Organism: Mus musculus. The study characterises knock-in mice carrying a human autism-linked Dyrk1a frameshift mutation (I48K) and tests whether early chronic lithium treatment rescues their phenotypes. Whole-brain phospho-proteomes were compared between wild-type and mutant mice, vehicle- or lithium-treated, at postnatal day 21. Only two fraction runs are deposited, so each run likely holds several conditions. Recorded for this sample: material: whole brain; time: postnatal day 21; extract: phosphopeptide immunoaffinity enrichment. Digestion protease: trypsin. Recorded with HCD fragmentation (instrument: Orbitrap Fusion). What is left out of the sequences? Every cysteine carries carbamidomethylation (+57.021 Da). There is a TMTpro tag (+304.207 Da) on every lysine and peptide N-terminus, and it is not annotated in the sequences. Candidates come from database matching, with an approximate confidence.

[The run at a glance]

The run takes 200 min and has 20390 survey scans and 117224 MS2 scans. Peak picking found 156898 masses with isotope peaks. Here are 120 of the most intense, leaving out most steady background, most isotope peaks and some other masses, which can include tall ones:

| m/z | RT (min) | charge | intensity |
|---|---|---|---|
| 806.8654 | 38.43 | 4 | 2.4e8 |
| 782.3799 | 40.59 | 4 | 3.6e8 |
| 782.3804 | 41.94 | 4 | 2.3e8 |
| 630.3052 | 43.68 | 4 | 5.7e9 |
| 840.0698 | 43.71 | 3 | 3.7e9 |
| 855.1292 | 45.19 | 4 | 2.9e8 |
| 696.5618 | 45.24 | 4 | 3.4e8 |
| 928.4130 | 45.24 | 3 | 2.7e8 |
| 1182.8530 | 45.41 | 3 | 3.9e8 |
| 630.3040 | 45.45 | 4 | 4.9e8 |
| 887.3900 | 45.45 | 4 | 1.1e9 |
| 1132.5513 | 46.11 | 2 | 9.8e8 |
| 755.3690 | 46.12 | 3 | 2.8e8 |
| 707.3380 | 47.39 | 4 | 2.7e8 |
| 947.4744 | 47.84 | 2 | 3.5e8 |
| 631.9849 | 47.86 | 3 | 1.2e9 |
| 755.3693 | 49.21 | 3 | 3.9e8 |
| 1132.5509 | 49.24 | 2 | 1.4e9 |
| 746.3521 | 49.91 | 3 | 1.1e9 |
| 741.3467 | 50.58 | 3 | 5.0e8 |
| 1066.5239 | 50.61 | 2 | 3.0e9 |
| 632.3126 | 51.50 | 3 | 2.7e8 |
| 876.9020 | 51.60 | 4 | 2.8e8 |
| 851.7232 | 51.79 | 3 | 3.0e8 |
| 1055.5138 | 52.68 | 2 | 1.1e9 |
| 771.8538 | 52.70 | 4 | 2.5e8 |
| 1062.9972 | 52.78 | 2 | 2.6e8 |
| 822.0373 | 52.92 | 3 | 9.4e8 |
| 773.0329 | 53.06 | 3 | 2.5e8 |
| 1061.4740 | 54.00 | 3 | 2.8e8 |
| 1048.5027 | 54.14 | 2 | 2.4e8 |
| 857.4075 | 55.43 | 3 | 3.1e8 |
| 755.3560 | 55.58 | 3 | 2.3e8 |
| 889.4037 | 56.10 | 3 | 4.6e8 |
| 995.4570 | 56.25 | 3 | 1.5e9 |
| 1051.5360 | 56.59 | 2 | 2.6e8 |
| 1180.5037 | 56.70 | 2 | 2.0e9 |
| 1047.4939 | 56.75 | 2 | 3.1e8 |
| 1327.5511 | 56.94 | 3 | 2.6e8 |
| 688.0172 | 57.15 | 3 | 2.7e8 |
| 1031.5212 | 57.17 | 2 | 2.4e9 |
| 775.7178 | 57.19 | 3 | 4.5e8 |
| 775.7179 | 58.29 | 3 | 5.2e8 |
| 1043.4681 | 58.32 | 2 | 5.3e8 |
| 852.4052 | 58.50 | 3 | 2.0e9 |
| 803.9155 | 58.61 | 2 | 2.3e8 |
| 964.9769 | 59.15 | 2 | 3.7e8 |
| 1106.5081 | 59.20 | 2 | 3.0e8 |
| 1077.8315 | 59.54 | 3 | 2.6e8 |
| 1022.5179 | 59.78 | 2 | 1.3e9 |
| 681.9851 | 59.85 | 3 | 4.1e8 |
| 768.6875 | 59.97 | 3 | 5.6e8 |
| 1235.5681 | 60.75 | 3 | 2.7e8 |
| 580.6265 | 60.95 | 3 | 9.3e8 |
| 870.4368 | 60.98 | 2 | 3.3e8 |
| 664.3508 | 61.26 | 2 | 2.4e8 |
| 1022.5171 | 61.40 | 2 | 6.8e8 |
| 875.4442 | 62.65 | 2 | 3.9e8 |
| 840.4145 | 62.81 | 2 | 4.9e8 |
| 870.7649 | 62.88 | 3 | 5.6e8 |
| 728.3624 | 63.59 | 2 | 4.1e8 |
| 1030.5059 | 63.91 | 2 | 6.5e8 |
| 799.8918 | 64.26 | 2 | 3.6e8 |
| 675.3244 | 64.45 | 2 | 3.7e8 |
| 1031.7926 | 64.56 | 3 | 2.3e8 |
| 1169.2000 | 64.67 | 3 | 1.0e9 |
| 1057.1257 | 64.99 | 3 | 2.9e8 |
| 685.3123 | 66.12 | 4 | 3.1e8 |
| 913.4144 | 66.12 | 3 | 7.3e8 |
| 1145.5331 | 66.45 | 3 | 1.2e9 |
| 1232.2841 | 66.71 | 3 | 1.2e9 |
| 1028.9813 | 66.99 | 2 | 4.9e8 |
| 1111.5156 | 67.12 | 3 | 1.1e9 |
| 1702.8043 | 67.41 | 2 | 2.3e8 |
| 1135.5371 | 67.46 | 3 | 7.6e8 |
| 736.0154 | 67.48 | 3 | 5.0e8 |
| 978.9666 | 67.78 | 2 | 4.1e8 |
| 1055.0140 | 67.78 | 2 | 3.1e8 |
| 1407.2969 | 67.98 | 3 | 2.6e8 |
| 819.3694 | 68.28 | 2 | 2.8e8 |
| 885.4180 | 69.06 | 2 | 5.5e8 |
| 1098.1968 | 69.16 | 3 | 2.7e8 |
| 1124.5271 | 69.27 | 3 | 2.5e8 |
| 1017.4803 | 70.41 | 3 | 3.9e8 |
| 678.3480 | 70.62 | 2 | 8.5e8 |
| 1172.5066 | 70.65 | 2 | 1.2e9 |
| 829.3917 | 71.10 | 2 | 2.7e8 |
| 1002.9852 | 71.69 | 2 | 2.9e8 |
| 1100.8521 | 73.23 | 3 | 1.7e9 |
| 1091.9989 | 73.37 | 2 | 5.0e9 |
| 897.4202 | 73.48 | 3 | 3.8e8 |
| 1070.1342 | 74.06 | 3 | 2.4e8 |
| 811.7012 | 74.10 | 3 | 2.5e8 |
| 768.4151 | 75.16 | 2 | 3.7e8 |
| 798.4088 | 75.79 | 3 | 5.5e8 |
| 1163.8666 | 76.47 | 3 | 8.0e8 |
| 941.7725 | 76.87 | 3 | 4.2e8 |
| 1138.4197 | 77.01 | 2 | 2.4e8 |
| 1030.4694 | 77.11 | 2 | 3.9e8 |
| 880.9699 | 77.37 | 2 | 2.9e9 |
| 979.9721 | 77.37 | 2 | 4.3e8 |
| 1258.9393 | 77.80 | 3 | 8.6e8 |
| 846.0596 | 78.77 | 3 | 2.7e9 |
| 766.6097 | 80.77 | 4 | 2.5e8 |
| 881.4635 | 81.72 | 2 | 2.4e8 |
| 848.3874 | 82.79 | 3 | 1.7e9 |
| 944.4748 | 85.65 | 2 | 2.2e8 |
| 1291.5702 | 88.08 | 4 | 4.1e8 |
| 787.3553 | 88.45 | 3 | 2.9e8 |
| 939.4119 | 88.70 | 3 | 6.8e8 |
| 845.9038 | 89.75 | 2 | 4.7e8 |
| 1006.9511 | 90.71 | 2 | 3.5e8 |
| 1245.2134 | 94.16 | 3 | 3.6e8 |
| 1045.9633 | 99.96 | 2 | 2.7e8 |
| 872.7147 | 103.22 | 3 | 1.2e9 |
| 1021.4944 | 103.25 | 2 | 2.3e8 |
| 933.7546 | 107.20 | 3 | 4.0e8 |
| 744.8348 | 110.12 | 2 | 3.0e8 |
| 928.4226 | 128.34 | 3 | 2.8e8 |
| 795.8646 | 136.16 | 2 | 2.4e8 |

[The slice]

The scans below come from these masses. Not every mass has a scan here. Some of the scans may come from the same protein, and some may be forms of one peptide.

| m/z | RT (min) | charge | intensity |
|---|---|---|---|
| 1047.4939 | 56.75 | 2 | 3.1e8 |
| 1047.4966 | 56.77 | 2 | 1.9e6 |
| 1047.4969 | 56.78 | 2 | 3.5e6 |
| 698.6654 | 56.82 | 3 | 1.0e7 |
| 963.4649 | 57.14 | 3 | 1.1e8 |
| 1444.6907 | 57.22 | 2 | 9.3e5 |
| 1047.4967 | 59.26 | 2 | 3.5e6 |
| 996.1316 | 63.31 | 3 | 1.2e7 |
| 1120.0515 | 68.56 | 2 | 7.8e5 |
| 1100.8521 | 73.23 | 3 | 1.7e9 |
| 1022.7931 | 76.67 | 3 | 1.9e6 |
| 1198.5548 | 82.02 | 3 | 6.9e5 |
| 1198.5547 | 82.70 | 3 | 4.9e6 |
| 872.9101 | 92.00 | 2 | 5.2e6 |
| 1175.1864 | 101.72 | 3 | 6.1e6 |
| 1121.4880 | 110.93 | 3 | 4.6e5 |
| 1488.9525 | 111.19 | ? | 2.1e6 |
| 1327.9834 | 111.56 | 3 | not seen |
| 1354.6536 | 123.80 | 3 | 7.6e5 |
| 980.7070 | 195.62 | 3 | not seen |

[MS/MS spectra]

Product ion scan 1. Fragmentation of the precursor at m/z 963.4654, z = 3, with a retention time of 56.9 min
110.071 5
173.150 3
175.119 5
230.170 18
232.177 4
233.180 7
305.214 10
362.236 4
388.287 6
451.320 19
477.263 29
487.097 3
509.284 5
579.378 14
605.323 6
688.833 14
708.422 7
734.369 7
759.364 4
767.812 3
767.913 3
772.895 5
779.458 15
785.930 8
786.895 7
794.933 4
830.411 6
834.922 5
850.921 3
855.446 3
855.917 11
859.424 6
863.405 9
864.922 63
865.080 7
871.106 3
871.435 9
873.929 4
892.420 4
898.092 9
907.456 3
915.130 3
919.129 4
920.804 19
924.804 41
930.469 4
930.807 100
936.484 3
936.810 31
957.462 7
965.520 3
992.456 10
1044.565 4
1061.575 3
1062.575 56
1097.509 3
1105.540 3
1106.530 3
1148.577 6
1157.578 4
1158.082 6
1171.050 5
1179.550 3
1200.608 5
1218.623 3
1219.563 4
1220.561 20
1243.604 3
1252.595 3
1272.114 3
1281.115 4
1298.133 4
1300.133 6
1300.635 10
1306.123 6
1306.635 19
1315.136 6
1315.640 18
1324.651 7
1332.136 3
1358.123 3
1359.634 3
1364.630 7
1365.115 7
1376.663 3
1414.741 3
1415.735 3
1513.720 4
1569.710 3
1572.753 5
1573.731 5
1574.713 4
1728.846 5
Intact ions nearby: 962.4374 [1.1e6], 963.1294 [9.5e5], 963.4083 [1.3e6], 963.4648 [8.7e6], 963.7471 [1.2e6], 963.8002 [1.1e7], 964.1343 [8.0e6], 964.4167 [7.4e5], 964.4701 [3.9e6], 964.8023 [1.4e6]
Ions assigned: y1 +K = 451.320 | y2 +Q = 579.378 | y3 +E = 708.422 | y4 +A = 779.458 | y6 +GE = 965.520 | y7 +P = 1062.575 | y12(2+) = 834.922 | b1 +G = 362.236 | b2 +D = 477.263 | b3 +Q = 605.323 | b4 +E = 734.369 | b5 +E = 863.405 | b6 +E = 992.456 | b7 +L = 1105.540 | b8 +D = 1220.561 | b9 +R = 1376.663 | b9(2+) = 688.833 | b11(2+) +PV = 786.895 | b12(2+) +S = 830.411 | y7-H2O = 1044.565 | y9-H3PO4 = 1218.623 | y11-H3PO4 = 1414.741 | y12-H3PO4(2+) = 785.930 | y18-H3PO4(2+) = 1157.578 | b9-NH3 = 1359.634 | b13-H3PO4 = 1728.846 | b13-H3PO4(2+) = 864.922 | b18-H3PO4(2+) = 1106.530 | parent-H3PO4(3+) = 930.807 | parent-H2O(3+) = 957.462 | whole tag = 305.214 | y18-H3PO4(2+) M+1 = 1158.082 | y11-H3PO4 M+1 = 1415.735
Putative peptide: GDQEEELDRPVSS[Phospho]PGEAEQK (prob. 98%)

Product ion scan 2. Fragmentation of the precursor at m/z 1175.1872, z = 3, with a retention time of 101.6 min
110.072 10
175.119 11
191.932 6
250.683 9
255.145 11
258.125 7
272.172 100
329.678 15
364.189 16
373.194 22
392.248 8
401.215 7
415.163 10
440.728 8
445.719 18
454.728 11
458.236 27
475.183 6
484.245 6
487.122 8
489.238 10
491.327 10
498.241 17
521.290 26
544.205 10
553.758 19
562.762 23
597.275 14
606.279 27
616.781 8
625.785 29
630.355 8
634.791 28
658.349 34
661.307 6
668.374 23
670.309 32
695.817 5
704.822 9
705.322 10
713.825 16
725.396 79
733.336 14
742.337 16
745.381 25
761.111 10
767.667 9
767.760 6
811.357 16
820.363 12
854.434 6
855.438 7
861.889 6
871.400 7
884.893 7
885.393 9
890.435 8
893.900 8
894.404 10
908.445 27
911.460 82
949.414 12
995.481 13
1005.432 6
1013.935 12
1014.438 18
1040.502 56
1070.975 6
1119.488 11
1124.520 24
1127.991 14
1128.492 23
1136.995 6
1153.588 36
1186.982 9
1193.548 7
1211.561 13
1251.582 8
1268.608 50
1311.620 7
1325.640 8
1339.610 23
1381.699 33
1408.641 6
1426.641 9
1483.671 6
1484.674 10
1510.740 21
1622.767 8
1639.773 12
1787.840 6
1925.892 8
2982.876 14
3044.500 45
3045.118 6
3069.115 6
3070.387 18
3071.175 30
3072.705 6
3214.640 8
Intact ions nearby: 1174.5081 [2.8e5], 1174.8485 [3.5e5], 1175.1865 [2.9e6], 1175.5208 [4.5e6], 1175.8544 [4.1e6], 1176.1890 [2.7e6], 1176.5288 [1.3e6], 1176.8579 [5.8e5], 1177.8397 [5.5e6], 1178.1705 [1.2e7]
Ions assigned: y1 +R = 175.119 | y2 +P = 272.172 | y3 +E = 401.215 | y4 +G = 458.236 | y6 +PL = 668.374 | y7 +G = 725.396 | y8 +E = 854.434 | y9 +G = 911.460 | y10 +E = 1040.502 | y11 +L = 1153.588 | y12 +D = 1268.608 | y13 +L = 1381.699 | y14 +E = 1510.740 | y15 +E = 1639.773 | y21(2+) = 1128.492 | b1 +S = 392.248 | b2 +E = 521.290 | b3 +H = 658.349 | b3(2+) = 329.678 | b4 +S = 745.381 | b4(2+) = 373.194 | b5 +Y = 908.445 | b5(2+) = 454.728 | b6 +S = 995.481 | b6(2+) = 498.241 | b7 +E = 1124.520 | b7(2+) = 562.762 | b8 +S = 1211.561 | b8(2+) = 606.279 | b9(2+) +G = 634.791 | b10 +A = 1339.610 | b10(2+) = 670.309 | b11 +S = 1426.641 | b11(2+) = 713.825 | b12 +G = 1483.671 | b12(2+) = 742.337 | y2-NH3 = 255.145 | y12-NH3 = 1251.582 | y15-NH3 = 1622.767 | y21-H2O(2+) = 1119.488 | b4-H2O(2+) = 364.189 | b5-H2O = 890.435 | b5-H2O(2+) = 445.719 | b6-H2O(2+) = 489.238 | b7-H2O(2+) = 553.758 | b8-H2O = 1193.548 | b8-H2O(2+) = 597.275 | b9-H2O(2+) = 625.785 | b10-H2O(2+) = 661.307 | b11-H2O = 1408.641 | b11-H2O(2+) = 704.822 | b12-H2O(2+) = 733.336 | b14-H3PO4(2+) = 820.363 | b15-H3PO4(2+) = 893.900 | b19-H3PO4(2+) = 1136.995 | b26-H3PO4(2+) = 1484.674 | a3 = 630.355 | a10 = 1311.620 | imm. H = 110.072 | b11-H2O(2+) M+1 = 705.322 | b15-H3PO4(2+) M+1 = 894.404
Putative peptide: SEHSYSESGASGS[Phospho]SFEELDLEGEGPLGEPR (prob. 50%); else SEHSYSESGASGSS[Phospho]FEELDLEGEGPLGEPR (prob. 45%)

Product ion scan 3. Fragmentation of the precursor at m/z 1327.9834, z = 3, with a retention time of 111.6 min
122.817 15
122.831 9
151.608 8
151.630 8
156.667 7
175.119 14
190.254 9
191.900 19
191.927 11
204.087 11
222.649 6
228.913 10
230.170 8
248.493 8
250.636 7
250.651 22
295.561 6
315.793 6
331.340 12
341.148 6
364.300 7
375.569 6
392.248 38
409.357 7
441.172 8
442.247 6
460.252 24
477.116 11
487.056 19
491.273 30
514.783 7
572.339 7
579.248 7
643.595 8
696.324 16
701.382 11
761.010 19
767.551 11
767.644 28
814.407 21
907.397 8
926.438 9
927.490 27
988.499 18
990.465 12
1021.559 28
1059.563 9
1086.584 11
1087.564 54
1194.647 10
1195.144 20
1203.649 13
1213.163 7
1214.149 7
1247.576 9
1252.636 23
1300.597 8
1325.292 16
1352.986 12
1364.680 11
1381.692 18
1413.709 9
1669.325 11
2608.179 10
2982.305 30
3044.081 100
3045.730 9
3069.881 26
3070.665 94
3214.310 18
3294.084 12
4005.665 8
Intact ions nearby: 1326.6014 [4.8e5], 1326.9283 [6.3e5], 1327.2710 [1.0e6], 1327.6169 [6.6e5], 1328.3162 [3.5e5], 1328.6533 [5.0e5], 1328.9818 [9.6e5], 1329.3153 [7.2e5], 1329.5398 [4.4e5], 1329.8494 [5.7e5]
Ions assigned: y1 +R = 175.119 | y4 +PTS = 460.252 | y7 +PQE = 814.407 | y8 +L = 927.490 | y11 +EED = 1300.597 | y15(2+) = 1021.559 | y19(2+) = 1252.636 | b1 +S = 392.248 | b4 +PPD = 701.382 | b8 = 1086.584 | y4-H2O = 442.247 | y19-H3PO4(2+) = 1203.649 | int PDQ = 341.148
Putative peptide: SPPDQSAVPNT[Phospho]PPST[Phospho]PVKLEEDLPQEPTSR (prob. 45%); else SPPDQSAVPNT[Phospho]PPS[Phospho]TPVKLEEDLPQEPTSR (prob. 25%); else SPPDQS[Phospho]AVPNTPPST[Phospho]PVKLEEDLPQEPTSR (prob. 15%); else SPPDQS[Phospho]AVPNTPPS[Phospho]TPVKLEEDLPQEPTSR (prob. 5%)

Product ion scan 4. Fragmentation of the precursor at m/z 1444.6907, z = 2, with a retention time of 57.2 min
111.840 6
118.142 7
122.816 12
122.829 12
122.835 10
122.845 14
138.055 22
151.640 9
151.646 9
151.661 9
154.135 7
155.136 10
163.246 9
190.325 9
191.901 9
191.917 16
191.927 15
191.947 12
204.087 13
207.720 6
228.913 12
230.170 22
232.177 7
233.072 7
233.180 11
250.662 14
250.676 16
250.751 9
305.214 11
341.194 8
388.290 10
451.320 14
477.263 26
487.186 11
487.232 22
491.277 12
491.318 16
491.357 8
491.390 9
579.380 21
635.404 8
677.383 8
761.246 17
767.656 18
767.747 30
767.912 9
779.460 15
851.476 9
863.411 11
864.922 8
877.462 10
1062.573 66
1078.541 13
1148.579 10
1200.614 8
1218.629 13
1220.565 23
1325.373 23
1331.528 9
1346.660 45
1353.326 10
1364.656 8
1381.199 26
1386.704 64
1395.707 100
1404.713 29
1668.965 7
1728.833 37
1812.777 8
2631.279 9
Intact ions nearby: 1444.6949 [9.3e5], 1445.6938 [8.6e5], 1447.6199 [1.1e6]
Same neutral mass as scan 1, in a different charge state and at about the same time. The peaks in common include scan 1's b2, b5, b8, y1, y2, y4 and y7.
Ions assigned: y1 +K = 451.320 | y2 +Q = 579.380 | y4 +AE = 779.460 | y7 +PGE = 1062.573 | b2 +GD = 477.263 | b5 +QEE = 863.411 | b8 +ELD = 1220.565 | y9-H3PO4 = 1218.629 | b13-H3PO4 = 1728.833 | b13-H3PO4(2+) = 864.922 | parent-H3PO4(2+) = 1395.707 | whole tag = 305.214
Putative peptide: GDQEEELDRPVSS[Phospho]PGEAEQK (prob. 85%)

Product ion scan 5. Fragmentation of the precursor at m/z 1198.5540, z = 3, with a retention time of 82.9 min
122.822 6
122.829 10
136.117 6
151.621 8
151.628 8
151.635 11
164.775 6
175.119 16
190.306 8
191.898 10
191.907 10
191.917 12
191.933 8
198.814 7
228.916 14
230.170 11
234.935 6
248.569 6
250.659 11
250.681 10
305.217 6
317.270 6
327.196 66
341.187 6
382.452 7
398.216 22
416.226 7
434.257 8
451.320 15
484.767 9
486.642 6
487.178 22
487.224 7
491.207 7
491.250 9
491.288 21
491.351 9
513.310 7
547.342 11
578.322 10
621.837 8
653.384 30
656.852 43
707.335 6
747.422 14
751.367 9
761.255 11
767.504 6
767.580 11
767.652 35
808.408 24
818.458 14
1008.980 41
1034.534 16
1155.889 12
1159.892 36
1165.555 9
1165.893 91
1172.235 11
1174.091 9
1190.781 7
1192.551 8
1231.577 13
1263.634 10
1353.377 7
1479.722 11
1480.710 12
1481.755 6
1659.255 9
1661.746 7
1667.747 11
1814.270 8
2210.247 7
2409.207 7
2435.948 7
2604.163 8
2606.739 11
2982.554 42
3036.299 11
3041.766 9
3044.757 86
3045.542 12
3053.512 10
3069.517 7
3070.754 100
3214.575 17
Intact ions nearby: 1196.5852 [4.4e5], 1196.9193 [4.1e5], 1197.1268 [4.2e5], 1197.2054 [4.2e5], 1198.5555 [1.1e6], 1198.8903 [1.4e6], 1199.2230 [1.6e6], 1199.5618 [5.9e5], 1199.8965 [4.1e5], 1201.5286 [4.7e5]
Ions assigned: y1 +R = 175.119 | y6 = 751.367 | b1 +E = 434.257 | b2 +L = 547.342 | b4 +AE = 747.422 | b5 +A = 818.458 | b7 +TD = 1034.534 | b9 +TQ = 1263.634 | b11 +TD = 1479.722 | y4-H3PO4 = 398.216 | y6-H3PO4 = 653.384 | y6-H3PO4(2+) = 327.196 | y9-H3PO4(2+) = 484.767 | y13-H3PO4(2+) = 656.852 | y16-H3PO4(2+) = 808.408 | y21-H3PO4(2+) = 1008.980 | y25-H3PO4(2+) = 1231.577 | parent-H3PO4(3+) = 1165.893 | parent-H2O(3+) = 1192.551 | whole tag = 305.217
Putative peptide: ELAEATDTQTDGTGADTSDASSVSLDVRPGS[Phospho]R (prob. 90%)

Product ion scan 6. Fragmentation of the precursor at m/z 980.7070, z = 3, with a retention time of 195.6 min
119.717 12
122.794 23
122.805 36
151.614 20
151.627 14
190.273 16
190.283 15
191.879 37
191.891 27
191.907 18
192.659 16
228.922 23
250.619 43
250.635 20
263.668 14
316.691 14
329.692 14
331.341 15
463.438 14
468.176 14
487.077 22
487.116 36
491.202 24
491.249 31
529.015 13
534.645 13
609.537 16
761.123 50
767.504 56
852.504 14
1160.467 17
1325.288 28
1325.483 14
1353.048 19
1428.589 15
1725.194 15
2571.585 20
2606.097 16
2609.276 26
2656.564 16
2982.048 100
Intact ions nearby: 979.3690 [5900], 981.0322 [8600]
Ions assigned: none
Putative peptide: unknown

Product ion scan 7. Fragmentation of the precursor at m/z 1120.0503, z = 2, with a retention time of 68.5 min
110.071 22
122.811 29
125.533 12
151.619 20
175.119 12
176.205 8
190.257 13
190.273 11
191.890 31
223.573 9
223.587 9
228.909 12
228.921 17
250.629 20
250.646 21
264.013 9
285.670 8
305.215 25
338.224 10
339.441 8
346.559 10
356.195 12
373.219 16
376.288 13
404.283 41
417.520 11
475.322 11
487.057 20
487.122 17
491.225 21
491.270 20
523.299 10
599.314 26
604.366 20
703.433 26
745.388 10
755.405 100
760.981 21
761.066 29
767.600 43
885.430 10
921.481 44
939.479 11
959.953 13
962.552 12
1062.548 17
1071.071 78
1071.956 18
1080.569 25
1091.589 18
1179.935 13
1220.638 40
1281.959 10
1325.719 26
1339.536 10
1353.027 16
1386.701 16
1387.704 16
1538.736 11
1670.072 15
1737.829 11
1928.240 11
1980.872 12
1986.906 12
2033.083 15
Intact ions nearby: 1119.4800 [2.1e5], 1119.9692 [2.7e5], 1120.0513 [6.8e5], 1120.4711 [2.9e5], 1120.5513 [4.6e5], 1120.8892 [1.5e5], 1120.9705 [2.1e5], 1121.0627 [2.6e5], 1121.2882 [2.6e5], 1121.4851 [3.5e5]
Ions assigned: y1 +R = 175.119 | y3 +PT = 373.219 | y7 = 755.405 | b1 +V = 404.283 | b2 +A = 475.322 | b3 +E = 604.366 | b4 +V = 703.433 | b7 +STA = 962.552 | b8 +E = 1091.589 | b9 +E = 1220.638 | y3-NH3 = 356.195 | y9-H3PO4 = 921.481 | y17-H3PO4 = 1737.829 | b11-H3PO4 = 1386.701 | a1 = 376.288 | parent-H3PO4(2+) = 1071.071 | whole tag = 305.215 | b11-H3PO4 M+1 = 1387.704
Putative peptide: VAEVSTAEEPS[Phospho]PPSTPTR (prob. 99%)

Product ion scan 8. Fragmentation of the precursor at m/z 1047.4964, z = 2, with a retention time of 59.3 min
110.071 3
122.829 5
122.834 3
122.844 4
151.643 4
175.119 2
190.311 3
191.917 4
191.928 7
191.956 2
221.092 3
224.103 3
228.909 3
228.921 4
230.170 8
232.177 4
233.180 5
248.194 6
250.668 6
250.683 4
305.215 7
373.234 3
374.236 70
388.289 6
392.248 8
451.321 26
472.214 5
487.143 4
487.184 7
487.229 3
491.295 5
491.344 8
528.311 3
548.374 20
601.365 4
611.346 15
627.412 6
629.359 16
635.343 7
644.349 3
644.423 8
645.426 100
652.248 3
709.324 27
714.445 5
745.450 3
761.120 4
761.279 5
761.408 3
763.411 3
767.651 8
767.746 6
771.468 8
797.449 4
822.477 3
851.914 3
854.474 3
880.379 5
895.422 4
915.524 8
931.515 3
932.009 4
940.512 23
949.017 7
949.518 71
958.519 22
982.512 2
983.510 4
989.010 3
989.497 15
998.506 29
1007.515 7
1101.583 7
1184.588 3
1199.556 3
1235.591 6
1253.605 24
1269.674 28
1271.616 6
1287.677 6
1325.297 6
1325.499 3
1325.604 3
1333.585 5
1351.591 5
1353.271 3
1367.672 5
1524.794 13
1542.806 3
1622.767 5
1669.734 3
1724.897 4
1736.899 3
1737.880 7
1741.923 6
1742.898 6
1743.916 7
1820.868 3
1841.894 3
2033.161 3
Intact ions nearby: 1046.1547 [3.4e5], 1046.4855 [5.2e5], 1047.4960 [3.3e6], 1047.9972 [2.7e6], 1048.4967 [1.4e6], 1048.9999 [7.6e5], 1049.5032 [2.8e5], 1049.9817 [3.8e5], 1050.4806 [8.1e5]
Ions assigned: y1 +K = 451.321 | y2 +P = 548.374 | y3 +P = 645.426 | y9 = 1199.556 | y11 +PA = 1367.672 | y14 +PGT = 1622.767 | b1 +S[Phospho] = 472.214 | b6 = 895.422 | y3-H2O = 627.412 | y4-H3PO4 = 714.445 | y5-H3PO4 = 771.468 | y7-H3PO4 = 915.524 | y9-H3PO4 = 1101.583 | y11-H3PO4 = 1269.674 | y11-H3PO4(2+) = 635.343 | y14-H3PO4 = 1524.794 | b3-H3PO4 = 528.311 | b4-H3PO4 = 629.359 | b4-H2O = 709.324 | b6-H3PO4 = 797.449 | b7-H3PO4 = 854.474 | b8-H3PO4 = 983.510 | b11-H3PO4 = 1184.588 | b12-H3PO4 = 1351.591 | parent-H3PO4(2+) = 998.506 | whole tag = 305.215
Putative peptide: S[Phospho]PGTPAGEGSGS[Phospho]PPK (prob. 99%)

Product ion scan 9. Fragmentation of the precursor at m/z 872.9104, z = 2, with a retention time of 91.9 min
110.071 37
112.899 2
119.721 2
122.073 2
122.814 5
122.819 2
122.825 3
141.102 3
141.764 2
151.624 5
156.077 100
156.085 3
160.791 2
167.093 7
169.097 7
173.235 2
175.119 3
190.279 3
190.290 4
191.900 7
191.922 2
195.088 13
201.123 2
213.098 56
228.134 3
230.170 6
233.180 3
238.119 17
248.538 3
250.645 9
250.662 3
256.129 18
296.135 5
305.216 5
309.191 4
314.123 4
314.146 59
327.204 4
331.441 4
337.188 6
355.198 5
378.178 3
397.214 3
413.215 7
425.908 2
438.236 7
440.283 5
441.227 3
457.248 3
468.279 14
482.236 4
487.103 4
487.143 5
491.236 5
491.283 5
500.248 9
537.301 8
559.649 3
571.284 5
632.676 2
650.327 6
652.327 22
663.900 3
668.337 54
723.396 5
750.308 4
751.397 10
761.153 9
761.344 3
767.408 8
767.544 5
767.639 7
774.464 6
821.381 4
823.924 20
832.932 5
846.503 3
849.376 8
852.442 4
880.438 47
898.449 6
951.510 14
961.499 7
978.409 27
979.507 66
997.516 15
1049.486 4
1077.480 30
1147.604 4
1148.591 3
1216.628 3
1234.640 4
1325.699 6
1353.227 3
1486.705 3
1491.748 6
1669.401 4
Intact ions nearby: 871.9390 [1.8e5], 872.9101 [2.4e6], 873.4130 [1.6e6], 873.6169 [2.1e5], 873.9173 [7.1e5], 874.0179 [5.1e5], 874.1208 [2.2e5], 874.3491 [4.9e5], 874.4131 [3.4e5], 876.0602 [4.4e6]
Ions assigned: y1 +H = 156.077 | y2 +G = 213.098 | y3 +T = 314.146 | y4 +V = 413.215 | y5 +S = 500.248 | y6 +A = 571.284 | y7 +P = 668.337 | y8 +V = 767.408 | b1 +Y = 468.279 | b3 +S[Phospho]D = 750.308 | b4 +V = 849.376 | b5 +E = 978.409 | b6 +V = 1077.480 | y2-H2O = 195.088 | y3-H2O = 296.135 | y5-H2O = 482.236 | y7-H2O = 650.327 | b2-H3PO4 = 537.301 | b3-H3PO4 = 652.327 | b4-H3PO4 = 751.397 | b5-H3PO4 = 880.438 | b6-H3PO4 = 979.507 | b8-H3PO4 = 1147.604 | b9-H3PO4 = 1234.640 | a1 = 440.283 | a4 = 821.381 | a6 = 1049.486 | parent-H3PO4(2+) = 823.924 | int PA-CO = 141.102 | int PA = 169.097 | int VT = 201.123 | int PAS-H2O = 238.119 | int PAS = 256.129 | int VPAS = 355.198 | imm. H = 110.071 | whole tag = 305.216
Putative peptide: YS[Phospho]DVEVPASVTGH (prob. 99%)

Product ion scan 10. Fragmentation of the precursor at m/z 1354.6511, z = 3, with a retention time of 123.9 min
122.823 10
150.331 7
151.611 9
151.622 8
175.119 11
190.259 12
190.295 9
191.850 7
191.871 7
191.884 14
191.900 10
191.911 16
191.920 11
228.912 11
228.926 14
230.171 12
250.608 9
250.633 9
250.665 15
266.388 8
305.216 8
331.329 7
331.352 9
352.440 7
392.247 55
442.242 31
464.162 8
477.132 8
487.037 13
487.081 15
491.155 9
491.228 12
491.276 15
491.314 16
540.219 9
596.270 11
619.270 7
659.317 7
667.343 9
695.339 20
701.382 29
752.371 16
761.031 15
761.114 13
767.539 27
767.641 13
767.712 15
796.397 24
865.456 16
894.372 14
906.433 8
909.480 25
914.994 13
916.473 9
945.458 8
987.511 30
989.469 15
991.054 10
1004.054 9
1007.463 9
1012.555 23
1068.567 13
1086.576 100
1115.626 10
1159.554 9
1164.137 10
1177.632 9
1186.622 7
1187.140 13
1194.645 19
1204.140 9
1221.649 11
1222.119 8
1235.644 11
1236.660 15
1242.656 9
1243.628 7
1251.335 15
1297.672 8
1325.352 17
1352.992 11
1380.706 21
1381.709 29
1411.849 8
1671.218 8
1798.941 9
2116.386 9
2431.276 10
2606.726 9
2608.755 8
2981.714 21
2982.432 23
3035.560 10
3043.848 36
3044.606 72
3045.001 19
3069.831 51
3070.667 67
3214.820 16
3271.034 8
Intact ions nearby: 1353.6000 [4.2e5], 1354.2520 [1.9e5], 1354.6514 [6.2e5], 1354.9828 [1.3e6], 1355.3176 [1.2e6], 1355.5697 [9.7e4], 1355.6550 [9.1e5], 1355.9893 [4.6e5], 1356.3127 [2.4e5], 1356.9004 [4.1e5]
Ions assigned: y1 +R = 175.119 | y4 +PTS[Phospho] = 540.219 | y7 +PQE = 894.372 | y8 +L = 1007.463 | b1 +S = 392.247 | b4 +PPD = 701.382 | b6 +QS = 916.473 | b7 +A = 987.511 | b8 +V = 1086.576 | b10 +PN = 1297.672 | y4-H3PO4 = 442.242 | y7-H3PO4 = 796.397 | y8-H3PO4 = 909.480 | y15-H3PO4(2+) = 1012.555 | y19-H3PO4(2+) = 1243.628 | b8-H2O = 1068.567 | b11-H3PO4 = 1380.706 | int PPDQSA = 596.270 | whole tag = 305.216 | b11-H3PO4 M+1 = 1381.709
Putative peptide: SPPDQSAVPNT[Phospho]PPST[Phospho]PVKLEEDLPQEPTS[Phospho]R (prob. 35%); else SPPDQSAVPNT[Phospho]PPST[Phospho]PVKLEEDLPQEPT[Phospho]SR (prob. 25%); else SPPDQSAVPNT[Phospho]PPS[Phospho]TPVKLEEDLPQEPTS[Phospho]R (prob. 15%); else SPPDQSAVPNT[Phospho]PPS[Phospho]TPVKLEEDLPQEPT[Phospho]SR (prob. 10%)

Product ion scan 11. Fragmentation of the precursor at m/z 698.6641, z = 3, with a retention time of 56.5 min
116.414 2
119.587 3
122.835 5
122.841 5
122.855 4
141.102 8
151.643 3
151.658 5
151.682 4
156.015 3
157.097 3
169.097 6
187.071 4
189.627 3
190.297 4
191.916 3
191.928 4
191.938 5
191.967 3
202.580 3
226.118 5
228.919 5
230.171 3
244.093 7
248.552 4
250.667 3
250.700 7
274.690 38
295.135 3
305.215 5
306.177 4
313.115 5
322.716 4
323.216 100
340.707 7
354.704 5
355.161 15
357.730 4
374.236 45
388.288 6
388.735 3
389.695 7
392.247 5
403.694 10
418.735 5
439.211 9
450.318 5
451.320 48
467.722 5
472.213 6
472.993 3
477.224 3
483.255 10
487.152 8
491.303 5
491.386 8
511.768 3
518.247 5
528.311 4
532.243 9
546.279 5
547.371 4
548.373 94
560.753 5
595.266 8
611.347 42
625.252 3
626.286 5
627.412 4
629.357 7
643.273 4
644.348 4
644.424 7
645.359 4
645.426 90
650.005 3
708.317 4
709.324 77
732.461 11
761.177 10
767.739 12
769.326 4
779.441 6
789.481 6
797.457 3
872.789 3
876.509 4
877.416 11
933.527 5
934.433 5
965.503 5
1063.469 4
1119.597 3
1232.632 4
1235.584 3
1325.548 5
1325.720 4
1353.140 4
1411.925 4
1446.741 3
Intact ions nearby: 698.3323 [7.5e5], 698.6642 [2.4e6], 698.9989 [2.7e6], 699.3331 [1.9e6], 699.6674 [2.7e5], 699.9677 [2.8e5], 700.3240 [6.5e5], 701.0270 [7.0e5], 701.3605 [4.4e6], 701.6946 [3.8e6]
Same neutral mass as scan 8, in a different charge state, but 3 min earlier. A modification may sit on another residue here, which would move the fragments between the two sites. Recurring here: scan 8's b1, y1, y2 and y3.
Ions assigned: y1 +K = 451.320 | y2 +P = 548.373 | y2(2+) = 274.690 | y3 +P = 645.426 | y3(2+) = 323.216 | y4 +S = 732.461 | y5 +G = 789.481 | y6 +S = 876.509 | y7 +G = 933.527 | y9 +GE = 1119.597 | y11(2+) +PA = 644.348 | b1 +S[Phospho] = 472.213 | b3 +PG = 626.286 | y3-H2O = 627.412 | y4-H2O(2+) = 357.730 | b3-H3PO4 = 528.311 | b4-H3PO4 = 709.324 | b6-H3PO4 = 877.416 | b7-H3PO4 = 934.433 | b8-H3PO4 = 1063.469 | int PA-CO = 141.102 | int PA = 169.097 | int GE = 187.071 | int PAG = 226.118 | int GEG = 244.093 | int PAGE = 355.161 | whole tag = 305.215
Putative peptide: S[Phospho]PGT[Phospho]PAGEGSGSPPK (prob. 99%)

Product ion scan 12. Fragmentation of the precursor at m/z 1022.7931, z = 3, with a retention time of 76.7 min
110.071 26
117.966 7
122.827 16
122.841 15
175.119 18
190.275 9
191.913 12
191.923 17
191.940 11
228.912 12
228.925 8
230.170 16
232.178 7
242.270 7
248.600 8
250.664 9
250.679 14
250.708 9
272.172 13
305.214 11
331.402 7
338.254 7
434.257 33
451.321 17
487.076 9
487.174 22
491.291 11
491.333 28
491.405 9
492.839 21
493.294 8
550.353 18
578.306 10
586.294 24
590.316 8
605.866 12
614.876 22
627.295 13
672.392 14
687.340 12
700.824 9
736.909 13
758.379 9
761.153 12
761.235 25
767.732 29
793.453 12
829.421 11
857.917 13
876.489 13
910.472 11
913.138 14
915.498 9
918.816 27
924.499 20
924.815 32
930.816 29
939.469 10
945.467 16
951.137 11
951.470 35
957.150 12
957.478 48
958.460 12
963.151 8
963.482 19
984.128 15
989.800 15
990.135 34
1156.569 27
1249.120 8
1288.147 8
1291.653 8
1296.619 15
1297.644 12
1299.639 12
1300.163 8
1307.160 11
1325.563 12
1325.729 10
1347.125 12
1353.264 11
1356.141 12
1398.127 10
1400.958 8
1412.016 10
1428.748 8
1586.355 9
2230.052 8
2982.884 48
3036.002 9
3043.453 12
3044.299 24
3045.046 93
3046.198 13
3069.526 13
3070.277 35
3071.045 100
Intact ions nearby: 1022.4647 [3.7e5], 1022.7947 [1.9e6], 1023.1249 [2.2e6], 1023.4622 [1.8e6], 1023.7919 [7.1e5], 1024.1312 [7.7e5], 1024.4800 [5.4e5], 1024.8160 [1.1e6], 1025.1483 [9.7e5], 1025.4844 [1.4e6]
Ions assigned: y1 +R = 175.119 | y6 = 586.294 | y7 +T = 687.340 | y8 +A = 758.379 | y9 +A = 829.421 | y10 +E = 958.460 | y12 +PT = 1156.569 | b2 +TS = 493.294 | b8(2+) = 627.295 | b9(2+) +F = 700.824 | y14-H3PO4 = 1296.619 | b8-H3PO4(2+) = 578.306 | parent-H3PO4(3+) = 990.135 | imm. H = 110.071 | whole tag = 305.214
Putative peptide: TSS[Phospho]VVEEHFQGSAS[Phospho]PTEAATPAAGDR (prob. 80%)

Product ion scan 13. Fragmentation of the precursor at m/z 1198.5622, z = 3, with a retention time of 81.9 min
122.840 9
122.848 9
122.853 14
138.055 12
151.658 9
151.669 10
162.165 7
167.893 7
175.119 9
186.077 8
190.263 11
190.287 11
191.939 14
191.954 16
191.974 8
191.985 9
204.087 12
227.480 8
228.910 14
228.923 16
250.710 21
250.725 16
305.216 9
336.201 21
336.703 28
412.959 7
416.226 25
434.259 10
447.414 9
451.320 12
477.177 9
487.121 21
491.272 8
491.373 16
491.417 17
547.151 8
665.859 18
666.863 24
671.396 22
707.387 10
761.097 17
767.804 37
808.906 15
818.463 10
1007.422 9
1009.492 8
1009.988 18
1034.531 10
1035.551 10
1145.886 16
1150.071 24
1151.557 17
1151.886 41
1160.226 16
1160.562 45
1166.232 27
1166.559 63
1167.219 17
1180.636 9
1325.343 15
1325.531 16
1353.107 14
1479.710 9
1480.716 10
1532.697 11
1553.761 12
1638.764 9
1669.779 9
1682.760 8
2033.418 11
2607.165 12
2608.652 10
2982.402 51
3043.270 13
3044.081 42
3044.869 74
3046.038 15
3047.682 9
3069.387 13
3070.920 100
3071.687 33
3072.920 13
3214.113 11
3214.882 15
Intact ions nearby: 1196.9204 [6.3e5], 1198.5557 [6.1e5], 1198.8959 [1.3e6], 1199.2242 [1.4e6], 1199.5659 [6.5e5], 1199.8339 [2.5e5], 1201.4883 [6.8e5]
Ions assigned: y1 +R = 175.119 | y4 +PGS = 416.226 | y6 +VR = 671.396 | y6(2+) = 336.201 | y13(2+) = 665.859 | b1 +E = 434.259 | b5 = 818.463 | b7 +TD = 1034.531 | y16-NH3(2+) = 808.906 | whole tag = 305.216
Putative peptide: ELAEATDT[Phospho]QTDGTGADTSDASSVSLDVRPGSR (prob. 15%); else ELAEATDTQTDGTGADTS[Phospho]DASSVSLDVRPGSR (prob. 15%); else ELAEATDTQTDGT[Phospho]GADTSDASSVSLDVRPGSR (prob. 10%); else ELAEATDTQTDGTGADT[Phospho]SDASSVSLDVRPGSR (prob. 10%)

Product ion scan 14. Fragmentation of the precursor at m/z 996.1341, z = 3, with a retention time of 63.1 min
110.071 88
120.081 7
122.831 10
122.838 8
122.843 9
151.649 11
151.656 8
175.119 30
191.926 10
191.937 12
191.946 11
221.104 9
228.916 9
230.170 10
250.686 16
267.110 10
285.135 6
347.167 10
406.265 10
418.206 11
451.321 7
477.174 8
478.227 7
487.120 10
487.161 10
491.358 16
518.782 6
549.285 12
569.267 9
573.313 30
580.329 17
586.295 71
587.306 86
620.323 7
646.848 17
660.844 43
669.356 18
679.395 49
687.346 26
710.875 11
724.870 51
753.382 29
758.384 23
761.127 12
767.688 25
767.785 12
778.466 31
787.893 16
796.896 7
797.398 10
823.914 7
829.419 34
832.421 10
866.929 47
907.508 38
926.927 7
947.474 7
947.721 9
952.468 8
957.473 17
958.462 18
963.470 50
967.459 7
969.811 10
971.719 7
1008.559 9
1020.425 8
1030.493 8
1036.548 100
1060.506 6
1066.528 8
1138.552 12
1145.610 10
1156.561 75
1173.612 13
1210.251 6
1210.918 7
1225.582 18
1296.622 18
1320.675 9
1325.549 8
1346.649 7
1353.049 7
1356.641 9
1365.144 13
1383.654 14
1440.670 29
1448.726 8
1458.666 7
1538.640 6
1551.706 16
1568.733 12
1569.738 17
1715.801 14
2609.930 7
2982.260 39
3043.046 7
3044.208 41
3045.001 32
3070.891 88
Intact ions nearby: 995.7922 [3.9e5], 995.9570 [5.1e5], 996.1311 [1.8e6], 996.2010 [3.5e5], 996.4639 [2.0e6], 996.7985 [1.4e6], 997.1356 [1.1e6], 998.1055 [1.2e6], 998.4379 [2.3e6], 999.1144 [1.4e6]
Ions assigned: y1 +R = 175.119 | y3 +GD = 347.167 | y4 +A = 418.206 | y6 +PA = 586.295 | y7 +T = 687.346 | y8 +A = 758.384 | y9 +A = 829.419 | y10 +E = 958.462 | y12 +PT = 1156.561 | y16 = 1538.640 | b1 +T = 406.265 | b3 +SS = 580.329 | b4 +V = 679.395 | b5 +V = 778.466 | b6 +E = 907.508 | b7 +E = 1036.548 | b8 +H = 1173.612 | b8(2+) = 587.306 | b9 +F = 1320.675 | b9(2+) = 660.844 | b10 +Q = 1448.726 | b10(2+) = 724.870 | b11(2+) +G = 753.382 | b12(2+) +S = 796.896 | b13(2+) +A = 832.421 | y6-NH3 = 569.267 | y6-NH3(2+) = 285.135 | y12-H2O = 1138.552 | y13-H3PO4 = 1225.582 | y14-H3PO4 = 1296.622 | y15-H3PO4 = 1383.654 | y16-H3PO4 = 1440.670 | y17-H3PO4 = 1568.733 | y18-H3PO4 = 1715.801 | y19-H3PO4(2+) = 926.927 | b12-H2O(2+) = 787.893 | b13-NH3(2+) = 823.914 | b14-H3PO4(2+) = 866.929 | b17-H3PO4(2+) = 1030.493 | a7 = 1008.559 | a8 = 1145.610 | parent-H3PO4(3+) = 963.470 | int EH = 267.110 | imm. H = 110.071 | imm. F = 120.081 | b12(2+) M+1 = 797.398 | y17-H3PO4 M+1 = 1569.738
Putative peptide: TSSVVEEHFQGSAS[Phospho]PTEAATPAAGDR (prob. 99%)

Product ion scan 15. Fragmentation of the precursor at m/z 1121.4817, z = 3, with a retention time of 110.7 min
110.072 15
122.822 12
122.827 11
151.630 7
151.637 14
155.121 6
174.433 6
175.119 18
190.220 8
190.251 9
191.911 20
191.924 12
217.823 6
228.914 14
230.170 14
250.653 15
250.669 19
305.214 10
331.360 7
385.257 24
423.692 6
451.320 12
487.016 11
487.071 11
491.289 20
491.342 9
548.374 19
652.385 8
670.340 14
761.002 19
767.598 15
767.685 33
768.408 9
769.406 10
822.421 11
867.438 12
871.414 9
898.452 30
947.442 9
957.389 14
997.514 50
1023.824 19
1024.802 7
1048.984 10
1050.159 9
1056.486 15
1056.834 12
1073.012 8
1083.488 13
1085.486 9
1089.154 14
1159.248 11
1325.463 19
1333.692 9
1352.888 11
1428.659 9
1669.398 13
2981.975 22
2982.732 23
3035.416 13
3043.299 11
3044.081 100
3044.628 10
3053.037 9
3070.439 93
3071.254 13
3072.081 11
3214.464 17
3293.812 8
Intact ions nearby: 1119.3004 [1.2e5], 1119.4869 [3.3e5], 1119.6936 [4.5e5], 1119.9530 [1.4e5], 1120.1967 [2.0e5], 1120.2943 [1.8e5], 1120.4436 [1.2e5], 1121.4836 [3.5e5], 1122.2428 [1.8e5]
Ions assigned: y1 +R = 175.119 | y3 +PL = 385.257 | y8 = 957.389 | b3 +YSD = 670.340 | b4 +V = 769.406 | b5 +E = 898.452 | b6 +V = 997.514 | b14(2+) = 867.438 | b10-H2O = 1333.692 | imm. H = 110.072 | whole tag = 305.214
Putative peptide: YSDVEVPASVTGHSFAS[Phospho]DGDSGTCS[Phospho]PLR (prob. 55%); else YSDVEVPASVTGHSFAS[Phospho]DGDS[Phospho]GTCSPLR (prob. 10%); else YSDVEVPASVTGHSFAS[Phospho]DGDSGT[Phospho]CSPLR (prob. 5%); else YSDVEVPASVTGHSFASDGDS[Phospho]GTCS[Phospho]PLR (prob. 5%)

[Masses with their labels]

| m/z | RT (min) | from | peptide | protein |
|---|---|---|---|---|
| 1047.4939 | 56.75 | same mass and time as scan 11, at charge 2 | S[Phospho]PGT[Phospho]PAGEGSGSPPK | Add1 |
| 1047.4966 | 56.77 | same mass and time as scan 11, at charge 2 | S[Phospho]PGT[Phospho]PAGEGSGSPPK | Add1 |
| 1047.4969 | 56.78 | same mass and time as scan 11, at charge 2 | S[Phospho]PGT[Phospho]PAGEGSGSPPK | Add1 |
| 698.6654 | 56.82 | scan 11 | S[Phospho]PGT[Phospho]PAGEGSGSPPK | Add1 |
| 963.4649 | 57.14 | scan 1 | GDQEEELDRPVSS[Phospho]PGEAEQK | Zzef1 |
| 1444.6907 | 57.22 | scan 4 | GDQEEELDRPVSS[Phospho]PGEAEQK | Zzef1 |
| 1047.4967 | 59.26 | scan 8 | S[Phospho]PGTPAGEGSGS[Phospho]PPK | Add1 |
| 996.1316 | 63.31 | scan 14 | TSSVVEEHFQGSAS[Phospho]PTEAATPAAGDR | Zzef1 |
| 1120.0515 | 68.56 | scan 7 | VAEVSTAEEPS[Phospho]PPSTPTR | Zzef1 |
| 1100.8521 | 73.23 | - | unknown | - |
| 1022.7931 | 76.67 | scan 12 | TSS[Phospho]VVEEHFQGSAS[Phospho]PTEAATPAAGDR (uncertain) | Zzef1, if the peptide is right |
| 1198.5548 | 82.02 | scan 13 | ELAEATDT[Phospho]QTDGTGADTSDASSVSLDVRPGSR (only a guess) | Tex264, if the peptide is right |
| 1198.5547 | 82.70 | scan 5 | ELAEATDTQTDGTGADTSDASSVSLDVRPGS[Phospho]R | Tex264 |
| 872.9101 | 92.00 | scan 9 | YS[Phospho]DVEVPASVTGH | Add1 |
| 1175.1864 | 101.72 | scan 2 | SEHSYSESGASGS[Phospho]SFEELDLEGEGPLGEPR (site uncertain) | Tex264 |
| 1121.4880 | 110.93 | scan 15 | YSDVEVPASVTGHSFAS[Phospho]DGDSGTCS[Phospho]PLR (uncertain) | Add1, if the peptide is right |
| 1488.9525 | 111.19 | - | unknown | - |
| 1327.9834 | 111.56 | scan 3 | SPPDQSAVPNT[Phospho]PPST[Phospho]PVKLEEDLPQEPTSR (site uncertain) | Add1 |
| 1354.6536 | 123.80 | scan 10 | SPPDQSAVPNT[Phospho]PPST[Phospho]PVKLEEDLPQEPTS[Phospho]R (site uncertain) | Add1 |
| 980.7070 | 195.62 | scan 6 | unknown | - |

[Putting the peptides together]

- Scans 1, 4, 7 and 14: 3 peptides of Zinc finger ZZ-type and EF-hand domain-containing protein 1 (Zzef1, Q5SSH7). These scans cover residues 1462-1487, 1505-1522 and 2395-2414 of its 2924 residues. Scan 12 may belong here too.
- Scans 2 and 5: 2 peptides of Testis-expressed protein 264 homolog (Tex264, E9Q137). These scans cover residues 204-235 and 258-287 of its 309 residues. Scan 13 may belong here too.
- Scans 3, 8, 9, 10 and 11: 3 peptides of Alpha-adducin (Add1, Q9QYC0). These scans cover residues 355-369, 407-419 and 600-629 of its 735 residues. Scan 15 may belong here too.